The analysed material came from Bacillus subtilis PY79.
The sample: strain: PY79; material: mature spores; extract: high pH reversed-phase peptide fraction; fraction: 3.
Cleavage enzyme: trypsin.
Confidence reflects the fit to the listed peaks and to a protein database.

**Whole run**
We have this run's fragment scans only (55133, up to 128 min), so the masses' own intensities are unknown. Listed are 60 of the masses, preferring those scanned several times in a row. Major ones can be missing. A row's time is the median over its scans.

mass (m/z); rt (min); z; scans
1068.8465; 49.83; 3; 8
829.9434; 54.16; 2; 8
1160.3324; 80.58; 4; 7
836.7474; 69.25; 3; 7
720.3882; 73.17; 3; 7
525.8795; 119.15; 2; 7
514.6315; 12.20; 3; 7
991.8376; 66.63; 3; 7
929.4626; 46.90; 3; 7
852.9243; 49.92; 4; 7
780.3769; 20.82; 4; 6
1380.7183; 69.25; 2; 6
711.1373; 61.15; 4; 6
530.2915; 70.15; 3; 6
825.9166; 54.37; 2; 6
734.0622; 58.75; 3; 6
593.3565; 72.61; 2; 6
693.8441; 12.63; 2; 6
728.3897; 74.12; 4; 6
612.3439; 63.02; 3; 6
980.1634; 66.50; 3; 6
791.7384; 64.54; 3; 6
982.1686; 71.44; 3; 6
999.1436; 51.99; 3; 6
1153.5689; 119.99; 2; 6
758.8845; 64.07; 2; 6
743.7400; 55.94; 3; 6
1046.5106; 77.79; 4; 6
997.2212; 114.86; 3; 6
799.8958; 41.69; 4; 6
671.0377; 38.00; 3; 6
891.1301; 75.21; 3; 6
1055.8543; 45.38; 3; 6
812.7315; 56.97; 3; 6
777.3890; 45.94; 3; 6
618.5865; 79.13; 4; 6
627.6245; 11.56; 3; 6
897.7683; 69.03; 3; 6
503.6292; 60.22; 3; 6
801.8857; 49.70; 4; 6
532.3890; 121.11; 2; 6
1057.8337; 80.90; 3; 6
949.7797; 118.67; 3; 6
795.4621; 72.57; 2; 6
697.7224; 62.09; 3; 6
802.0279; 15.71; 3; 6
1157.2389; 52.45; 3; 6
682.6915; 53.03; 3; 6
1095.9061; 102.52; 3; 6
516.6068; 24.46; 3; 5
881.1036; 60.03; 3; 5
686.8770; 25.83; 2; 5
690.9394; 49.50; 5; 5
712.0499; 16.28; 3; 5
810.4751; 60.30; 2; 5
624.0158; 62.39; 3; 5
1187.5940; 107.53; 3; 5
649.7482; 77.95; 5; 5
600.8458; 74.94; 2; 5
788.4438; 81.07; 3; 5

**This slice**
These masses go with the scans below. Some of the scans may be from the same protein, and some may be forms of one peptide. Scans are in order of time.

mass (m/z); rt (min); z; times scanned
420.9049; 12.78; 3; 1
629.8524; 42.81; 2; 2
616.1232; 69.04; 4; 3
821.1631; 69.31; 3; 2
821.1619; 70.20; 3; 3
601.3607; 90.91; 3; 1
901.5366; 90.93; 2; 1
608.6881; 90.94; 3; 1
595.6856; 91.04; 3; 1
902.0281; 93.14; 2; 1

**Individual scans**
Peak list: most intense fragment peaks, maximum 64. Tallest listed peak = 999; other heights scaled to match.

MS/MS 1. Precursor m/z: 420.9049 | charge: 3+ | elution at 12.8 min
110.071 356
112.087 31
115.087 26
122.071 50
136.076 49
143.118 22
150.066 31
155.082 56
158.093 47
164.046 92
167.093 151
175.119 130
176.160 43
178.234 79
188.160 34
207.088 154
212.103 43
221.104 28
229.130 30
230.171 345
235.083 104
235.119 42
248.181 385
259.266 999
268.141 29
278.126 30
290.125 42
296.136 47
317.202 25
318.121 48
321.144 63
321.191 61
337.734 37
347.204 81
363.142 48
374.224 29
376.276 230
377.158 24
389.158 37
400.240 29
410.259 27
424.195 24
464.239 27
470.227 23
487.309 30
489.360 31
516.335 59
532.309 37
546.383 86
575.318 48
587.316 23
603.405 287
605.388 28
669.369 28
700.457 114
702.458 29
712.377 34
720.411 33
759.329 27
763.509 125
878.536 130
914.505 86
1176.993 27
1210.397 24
Peptide candidates:
#1 [TMT6plex]-YRHLDTAR (prob. 99%)
Annotated peaks: 110.071 = immonium H, 112.087 = immonium R-NH3, 136.076 = immonium Y, 158.093 = y1-NH3, 175.119 = y1, 229.130 = y2-NH3, 230.171 = cleaved tag, 347.204 = y3, 400.240 = b4++, 532.309 = b2-NH3, 575.318 = y5, 669.369 = b3-NH3, 712.377 = y6, 914.505 = b5

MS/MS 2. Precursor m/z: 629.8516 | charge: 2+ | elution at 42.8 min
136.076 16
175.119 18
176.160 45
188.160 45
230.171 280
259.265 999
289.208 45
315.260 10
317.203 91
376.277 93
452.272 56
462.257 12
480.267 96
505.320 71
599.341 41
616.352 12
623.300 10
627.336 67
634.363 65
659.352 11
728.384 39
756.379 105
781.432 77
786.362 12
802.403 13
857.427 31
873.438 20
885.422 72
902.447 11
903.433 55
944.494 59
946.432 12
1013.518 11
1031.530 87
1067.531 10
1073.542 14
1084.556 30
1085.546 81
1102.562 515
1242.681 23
Peptide candidates:
#1 [TMT6plex]-YSYGTAIVR (prob. 90%)
Annotated peaks: 136.076 = immonium Y, 175.119 = y1, 230.171 = cleaved tag, 452.272 = a2, 462.257 = b2-H2O, 480.267 = b2, 599.341 = y6-NH3

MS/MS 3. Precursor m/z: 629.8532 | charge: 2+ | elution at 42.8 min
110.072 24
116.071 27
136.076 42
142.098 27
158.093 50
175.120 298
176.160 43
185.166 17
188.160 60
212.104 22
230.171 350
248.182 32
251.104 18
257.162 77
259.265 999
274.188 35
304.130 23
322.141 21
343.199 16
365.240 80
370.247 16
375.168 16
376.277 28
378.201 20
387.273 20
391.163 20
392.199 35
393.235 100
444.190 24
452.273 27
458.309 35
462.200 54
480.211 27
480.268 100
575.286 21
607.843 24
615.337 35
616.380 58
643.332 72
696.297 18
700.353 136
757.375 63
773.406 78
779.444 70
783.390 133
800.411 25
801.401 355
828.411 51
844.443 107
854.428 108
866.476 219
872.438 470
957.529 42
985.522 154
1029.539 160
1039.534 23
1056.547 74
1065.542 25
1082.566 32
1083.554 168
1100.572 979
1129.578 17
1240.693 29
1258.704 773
Peptide candidates:
#1 [TMT6plex]-YSYGTAIVR (prob. 99%)
Annotated peaks: 136.076 = immonium Y, 158.093 = y1-NH3, 175.120 = y1, 230.171 = cleaved tag, 257.162 = y2-NH3, 274.188 = y2, 304.130 = internal YGT-H2O, 322.141 = internal YGT, 343.199 = internal GTAI, 365.240 = a1, 370.247 = y3-NH3, 387.273 = y3, 393.235 = b1, 452.273 = a2, 458.309 = y4, 480.268 = b2, 615.337 = a3, 616.380 = y6, 643.332 = b3, 700.353 = b4, 773.406 = a5, 779.444 = y7, 783.390 = b5-H2O, 801.401 = b5, 844.443 = a6, 854.428 = b6-H2O, 866.476 = y8, 872.438 = b6, 957.529 = a7, 985.522 = b7, 1258.704 = precursor

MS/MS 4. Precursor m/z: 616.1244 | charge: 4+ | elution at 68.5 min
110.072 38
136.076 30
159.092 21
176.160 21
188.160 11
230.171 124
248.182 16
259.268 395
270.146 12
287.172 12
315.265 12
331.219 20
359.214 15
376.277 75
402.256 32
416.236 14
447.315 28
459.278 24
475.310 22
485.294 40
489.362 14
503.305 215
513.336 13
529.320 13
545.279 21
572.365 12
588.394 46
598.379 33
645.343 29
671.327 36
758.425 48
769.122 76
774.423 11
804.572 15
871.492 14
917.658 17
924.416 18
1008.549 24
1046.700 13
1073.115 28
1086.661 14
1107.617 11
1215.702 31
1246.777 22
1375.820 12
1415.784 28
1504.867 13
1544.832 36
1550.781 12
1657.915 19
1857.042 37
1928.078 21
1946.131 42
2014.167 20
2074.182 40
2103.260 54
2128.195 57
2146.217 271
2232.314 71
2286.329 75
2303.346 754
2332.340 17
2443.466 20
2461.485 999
Peptide candidates:
#1 [TMT6plex]-EGIAK[TMT6plex]EEAEELK[TMT6plex]AK[TMT6plex] (prob. 90%)
Annotated peaks: 230.171 = cleaved tag, 331.219 = a1, 359.214 = b1, 376.277 = y1, 416.236 = b2, 447.315 = y2, 459.278 = y8+++, 529.320 = b3, 804.572 = y3, 917.658 = y4, 1046.700 = y5, 1086.661 = b6, 1215.702 = b7, 1246.777 = y7, 1375.820 = y8, 1415.784 = b9, 1504.867 = y9, 1544.832 = b10, 1657.915 = b11, 2103.260 = y13, 2461.485 = precursor

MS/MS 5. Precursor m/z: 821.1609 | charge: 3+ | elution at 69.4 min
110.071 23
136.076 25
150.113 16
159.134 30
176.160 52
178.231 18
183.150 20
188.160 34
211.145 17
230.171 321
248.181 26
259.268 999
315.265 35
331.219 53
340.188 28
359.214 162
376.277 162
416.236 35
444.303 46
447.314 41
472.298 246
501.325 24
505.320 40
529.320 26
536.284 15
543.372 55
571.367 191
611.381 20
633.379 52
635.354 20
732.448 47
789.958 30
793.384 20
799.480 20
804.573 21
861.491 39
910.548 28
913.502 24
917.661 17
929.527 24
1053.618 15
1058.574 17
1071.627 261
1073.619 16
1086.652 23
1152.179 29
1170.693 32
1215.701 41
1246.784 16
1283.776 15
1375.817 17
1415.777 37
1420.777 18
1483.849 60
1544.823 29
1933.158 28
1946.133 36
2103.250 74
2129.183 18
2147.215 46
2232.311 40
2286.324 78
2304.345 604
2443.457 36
Same neutral mass as scan 4, in a different charge state. Recurring here: scan 4's b9, b10, y1, y2, y3, y4, y7 and y8.
Peptide candidates:
#1 [TMT6plex]-EGIAK[TMT6plex]EEAEELK[TMT6plex]AK[TMT6plex] (prob. 99%)
Annotated peaks: 230.171 = cleaved tag, 331.219 = a1, 359.214 = b1, 376.277 = y1, 416.236 = b2, 447.314 = y2, 501.325 = a3, 529.320 = b3, 635.354 = b8-NH3++, 804.573 = y3, 917.661 = y4, 1086.652 = b6, 1215.701 = b7, 1246.784 = y7, 1375.817 = y8, 1415.777 = b9, 1544.823 = b10, 1933.158 = y11

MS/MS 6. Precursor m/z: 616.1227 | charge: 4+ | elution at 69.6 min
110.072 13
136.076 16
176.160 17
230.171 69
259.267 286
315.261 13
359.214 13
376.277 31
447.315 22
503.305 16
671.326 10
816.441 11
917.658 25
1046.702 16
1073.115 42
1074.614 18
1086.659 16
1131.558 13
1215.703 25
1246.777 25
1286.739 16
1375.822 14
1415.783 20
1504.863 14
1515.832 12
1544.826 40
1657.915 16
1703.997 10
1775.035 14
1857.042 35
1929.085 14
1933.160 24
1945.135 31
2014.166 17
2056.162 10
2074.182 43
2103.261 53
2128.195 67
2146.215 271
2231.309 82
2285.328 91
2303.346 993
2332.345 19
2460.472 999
The same neutral mass as scan 5, in a different charge state and at about the same time. The peaks in common include that scan's b9, b10, y1, y2, y4, y7, y8 and y11.
Peptide candidates:
#1 [TMT6plex]-EGIAK[TMT6plex]EEAEELK[TMT6plex]AK[TMT6plex] (prob. 90%)
Annotated peaks: 230.171 = cleaved tag, 359.214 = b1, 376.277 = y1, 447.315 = y2, 917.658 = y4, 1046.702 = y5, 1086.659 = b6, 1215.703 = b7, 1246.777 = y7, 1286.739 = b8, 1375.822 = y8, 1415.783 = b9, 1504.863 = y9, 1544.826 = b10, 1657.915 = b11, 1933.160 = y11, 2103.261 = y13

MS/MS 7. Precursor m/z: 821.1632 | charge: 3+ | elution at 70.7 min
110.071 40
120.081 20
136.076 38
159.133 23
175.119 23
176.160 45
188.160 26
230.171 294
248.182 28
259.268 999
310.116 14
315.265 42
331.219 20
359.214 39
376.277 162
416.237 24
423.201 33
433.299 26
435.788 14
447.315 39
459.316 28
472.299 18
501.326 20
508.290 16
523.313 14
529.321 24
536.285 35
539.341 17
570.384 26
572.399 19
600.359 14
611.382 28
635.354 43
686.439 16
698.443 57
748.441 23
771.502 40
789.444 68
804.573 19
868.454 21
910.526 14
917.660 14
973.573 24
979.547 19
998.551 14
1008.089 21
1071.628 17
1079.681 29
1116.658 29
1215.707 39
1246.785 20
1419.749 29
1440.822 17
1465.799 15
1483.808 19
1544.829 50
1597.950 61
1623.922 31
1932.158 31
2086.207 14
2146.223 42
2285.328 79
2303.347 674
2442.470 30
The same neutral mass as scan 4, in a different charge state, but 2 min later. Shared peaks include that scan's b3, b7, b10, y1, y2, y3, y4 and y7.
Peptide candidates:
#1 [TMT6plex]-EGIAK[TMT6plex]EEAEELK[TMT6plex]AK[TMT6plex] (prob. 90%)
Annotated peaks: 230.171 = cleaved tag, 331.219 = a1, 359.214 = b1, 376.277 = y1, 416.237 = b2, 447.315 = y2, 501.326 = a3, 529.321 = b3, 600.359 = b4, 804.573 = y3, 917.660 = y4, 1008.089 = b12++, 1215.707 = b7, 1246.785 = y7, 1544.829 = b10, 2086.207 = b13

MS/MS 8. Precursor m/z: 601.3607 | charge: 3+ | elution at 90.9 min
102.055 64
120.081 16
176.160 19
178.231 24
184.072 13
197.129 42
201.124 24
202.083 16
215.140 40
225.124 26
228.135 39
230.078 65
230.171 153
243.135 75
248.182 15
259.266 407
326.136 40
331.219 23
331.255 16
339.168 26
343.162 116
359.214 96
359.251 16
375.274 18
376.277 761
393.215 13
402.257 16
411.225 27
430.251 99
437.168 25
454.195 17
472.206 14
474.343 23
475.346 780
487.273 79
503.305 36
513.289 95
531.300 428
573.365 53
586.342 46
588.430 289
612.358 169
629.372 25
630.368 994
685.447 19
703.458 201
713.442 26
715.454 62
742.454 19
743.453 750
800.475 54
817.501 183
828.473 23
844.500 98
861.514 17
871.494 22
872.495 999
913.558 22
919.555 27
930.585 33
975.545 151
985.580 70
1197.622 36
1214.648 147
Peptide candidates:
#1 [TMT6plex]-EATVLELNDLVK[TMT6plex] (prob. 99%)
Annotated peaks: 102.055 = immonium E, 201.124 = internal TV, 202.083 = internal ND-CO, 215.140 = internal LE-CO, 225.124 = internal LE-H2O, 228.135 = internal LN, 230.078 = internal ND, 230.171 = cleaved tag, 243.135 = internal LE, 331.219 = a1, 343.162 = internal LND, 359.214 = b1, 359.251 = y1-NH3, 376.277 = y1, 402.257 = a2, 430.251 = b2, 472.206 = internal ELND, 475.346 = y2, 503.305 = a3, 513.289 = b3-H2O, 531.300 = b3, 588.430 = y3, 612.358 = b4-H2O, 630.368 = b4, 685.447 = y4-H2O, 703.458 = y4, 715.454 = a5, 743.453 = b5, 800.475 = y5-NH3, 817.501 = y5, 844.500 = a6, 872.495 = b6, 913.558 = y6-NH3, 930.585 = y6, 985.580 = b7, 1197.622 = b9-NH3, 1214.648 = b9

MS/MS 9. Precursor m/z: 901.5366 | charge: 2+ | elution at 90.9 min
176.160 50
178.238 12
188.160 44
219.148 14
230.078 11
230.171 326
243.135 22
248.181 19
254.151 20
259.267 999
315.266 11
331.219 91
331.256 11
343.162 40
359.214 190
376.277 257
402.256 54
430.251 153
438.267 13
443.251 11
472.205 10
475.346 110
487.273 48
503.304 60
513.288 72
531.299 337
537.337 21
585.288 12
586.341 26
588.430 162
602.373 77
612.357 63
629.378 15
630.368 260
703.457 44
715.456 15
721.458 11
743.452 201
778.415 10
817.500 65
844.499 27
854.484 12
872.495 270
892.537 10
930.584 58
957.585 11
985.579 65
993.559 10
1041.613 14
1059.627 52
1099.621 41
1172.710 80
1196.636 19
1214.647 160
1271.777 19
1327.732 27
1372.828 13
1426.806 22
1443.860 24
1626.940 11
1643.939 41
Same neutral mass as scan 8, in a different charge state and at about the same time. Shared peaks include that scan's b7, b9, y1, y2, y3, y4, y5 and y6.
Peptide candidates:
#1 [TMT6plex]-EATVLELNDLVK[TMT6plex] (prob. 99%)
Annotated peaks: 230.078 = internal ND, 230.171 = cleaved tag, 243.135 = internal LE, 331.219 = a1, 343.162 = internal LND, 359.214 = b1, 376.277 = y1, 402.256 = a2, 430.251 = b2, 443.251 = internal TVLE, 472.205 = internal ELND, 475.346 = y2, 503.304 = a3, 513.288 = b3-H2O, 531.299 = b3, 588.430 = y3, 602.373 = a4, 612.357 = b4-H2O, 630.368 = b4, 703.457 = y4, 715.456 = a5, 743.452 = b5, 817.500 = y5, 844.499 = a6, 854.484 = b6-H2O, 872.495 = b6, 892.537 = precursor-H2O++, 930.584 = y6, 957.585 = a7, 985.579 = b7, 1041.613 = y7-H2O, 1059.627 = y7, 1099.621 = b8, 1172.710 = y8, 1196.636 = b9-H2O, 1214.647 = b9, 1271.777 = y9, 1327.732 = b10, 1372.828 = y10, 1426.806 = b11, 1443.860 = y11

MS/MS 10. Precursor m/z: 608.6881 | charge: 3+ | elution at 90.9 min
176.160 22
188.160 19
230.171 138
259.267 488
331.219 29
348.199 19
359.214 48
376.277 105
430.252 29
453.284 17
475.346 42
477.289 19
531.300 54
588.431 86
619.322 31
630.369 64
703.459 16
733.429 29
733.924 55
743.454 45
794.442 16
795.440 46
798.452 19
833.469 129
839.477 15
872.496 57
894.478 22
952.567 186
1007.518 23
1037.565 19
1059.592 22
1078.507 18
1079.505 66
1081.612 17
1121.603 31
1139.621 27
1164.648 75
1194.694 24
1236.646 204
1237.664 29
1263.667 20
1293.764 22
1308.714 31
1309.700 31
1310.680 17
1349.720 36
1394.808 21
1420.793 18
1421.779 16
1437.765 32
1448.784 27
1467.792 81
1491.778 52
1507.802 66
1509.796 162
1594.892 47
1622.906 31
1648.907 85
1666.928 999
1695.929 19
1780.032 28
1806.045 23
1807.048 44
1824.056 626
Peptide candidates: none found

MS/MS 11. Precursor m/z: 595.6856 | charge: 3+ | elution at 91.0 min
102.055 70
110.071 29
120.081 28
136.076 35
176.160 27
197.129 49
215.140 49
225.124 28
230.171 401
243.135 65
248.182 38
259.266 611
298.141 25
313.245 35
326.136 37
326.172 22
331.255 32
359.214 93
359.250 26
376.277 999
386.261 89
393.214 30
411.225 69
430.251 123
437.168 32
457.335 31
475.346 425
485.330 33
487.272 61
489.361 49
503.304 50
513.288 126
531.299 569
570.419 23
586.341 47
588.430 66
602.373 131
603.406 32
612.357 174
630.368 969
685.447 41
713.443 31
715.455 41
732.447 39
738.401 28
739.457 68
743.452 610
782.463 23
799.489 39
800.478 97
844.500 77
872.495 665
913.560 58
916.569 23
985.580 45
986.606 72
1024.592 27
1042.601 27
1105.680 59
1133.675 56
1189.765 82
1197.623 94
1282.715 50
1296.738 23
Relative to scan 9, this peptide measures about 17.02 Da lighter. Shared peaks include scan 9's b3, b4, b5, b6, b7, y1, y2 and y3. Shifted by that mass: that scan's b9 to 1197.623, y5 to 800.478, y6 to 913.560, y7 to 1042.601.
Peptide candidates:
#1 [TMT6plex]-EATVLELN[Ammonia-loss]DLVK[TMT6plex] (prob. 75%)
Annotated peaks: 102.055 = immonium E, 215.140 = internal LE-CO, 225.124 = internal LE-H2O, 230.171 = cleaved tag, 243.135 = internal LE, 326.136 = internal LN[Ammonia-loss]D, 359.214 = b1, 359.250 = y1-NH3, 376.277 = y1, 430.251 = b2, 457.335 = y2-H2O, 475.346 = y2, 503.304 = a3, 513.288 = b3-H2O, 531.299 = b3, 570.419 = y3-H2O, 588.430 = y3, 602.373 = a4, 612.357 = b4-H2O, 630.368 = b4, 685.447 = y4-H2O, 715.455 = a5, 743.452 = b5, 782.463 = y5-H2O, 800.478 = y5, 844.500 = a6, 872.495 = b6, 913.560 = y6, 985.580 = b7, 1024.592 = y7-H2O, 1042.601 = y7, 1197.623 = b9

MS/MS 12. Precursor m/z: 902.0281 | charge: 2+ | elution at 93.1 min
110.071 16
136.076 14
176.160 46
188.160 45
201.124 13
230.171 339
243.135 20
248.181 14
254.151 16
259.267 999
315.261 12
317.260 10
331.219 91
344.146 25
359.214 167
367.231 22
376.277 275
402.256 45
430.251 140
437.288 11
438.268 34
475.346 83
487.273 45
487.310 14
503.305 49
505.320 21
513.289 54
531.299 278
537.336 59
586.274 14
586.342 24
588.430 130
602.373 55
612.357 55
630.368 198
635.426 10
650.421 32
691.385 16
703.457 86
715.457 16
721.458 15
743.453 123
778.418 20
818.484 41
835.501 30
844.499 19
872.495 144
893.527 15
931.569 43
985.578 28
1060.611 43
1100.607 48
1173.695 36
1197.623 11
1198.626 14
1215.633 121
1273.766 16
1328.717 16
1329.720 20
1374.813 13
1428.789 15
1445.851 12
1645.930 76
Compared with scan 8, this peptide measures about 0.98 Da heavier. Shared peaks include that scan's b4, b5, b6, b7, y1, y2, y3 and y4. Moved by the same mass: that scan's b9 to 1215.633, y5 to 818.484, y6 to 931.569.
Peptide candidates:
#1 [TMT6plex]-EATVLELN[Deamidated]DLVK[TMT6plex] (prob. 99%)
Annotated peaks: 201.124 = internal TV, 230.171 = cleaved tag, 243.135 = internal LE, 331.219 = a1, 344.146 = internal LN[Deamidated]D, 359.214 = b1, 376.277 = y1, 402.256 = a2, 430.251 = b2, 475.346 = y2, 503.305 = a3, 513.289 = b3-H2O, 531.299 = b3, 588.430 = y3, 602.373 = a4, 612.357 = b4-H2O, 630.368 = b4, 703.457 = y4, 715.457 = a5, 743.453 = b5, 818.484 = y5, 844.499 = a6, 872.495 = b6, 893.527 = precursor-NH3++, 931.569 = y6, 985.578 = b7, 1060.611 = y7, 1100.607 = b8, 1173.695 = y8, 1197.623 = b9-H2O, 1198.626 = b9-H2O iso1, 1215.633 = b9, 1328.717 = b10, 1329.720 = b10 iso1

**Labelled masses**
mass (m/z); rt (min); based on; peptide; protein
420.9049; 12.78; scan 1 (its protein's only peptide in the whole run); [TMT6plex]-YRHLDTAR; pksG (rests on one peptide)
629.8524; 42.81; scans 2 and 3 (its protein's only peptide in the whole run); [TMT6plex]-YSYGTAIVR; yckB (rests on one peptide)
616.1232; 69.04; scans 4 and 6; [TMT6plex]-EGIAK[TMT6plex]EEAEELK[TMT6plex]AK[TMT6plex]; rplL
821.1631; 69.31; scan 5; [TMT6plex]-EGIAK[TMT6plex]EEAEELK[TMT6plex]AK[TMT6plex]; rplL
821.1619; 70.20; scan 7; [TMT6plex]-EGIAK[TMT6plex]EEAEELK[TMT6plex]AK[TMT6plex]; rplL
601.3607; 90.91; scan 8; [TMT6plex]-EATVLELNDLVK[TMT6plex]; rplL
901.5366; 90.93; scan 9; [TMT6plex]-EATVLELNDLVK[TMT6plex]; rplL
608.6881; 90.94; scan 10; unassigned; -
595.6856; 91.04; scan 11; [TMT6plex]-EATVLELN[Ammonia-loss]DLVK[TMT6plex] (uncertain); rplL, if the peptide is right
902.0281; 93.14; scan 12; [TMT6plex]-EATVLELN[Deamidated]DLVK[TMT6plex]; rplL

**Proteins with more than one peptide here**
- Scans 4, 5, 6, 7, 8, 9 and 12: 2 peptides of Large ribosomal subunit protein bL12 (rplL, P02394). These scans cover residues 14-25 and 99-112 of its 123 residues. Scan 11 may belong here too.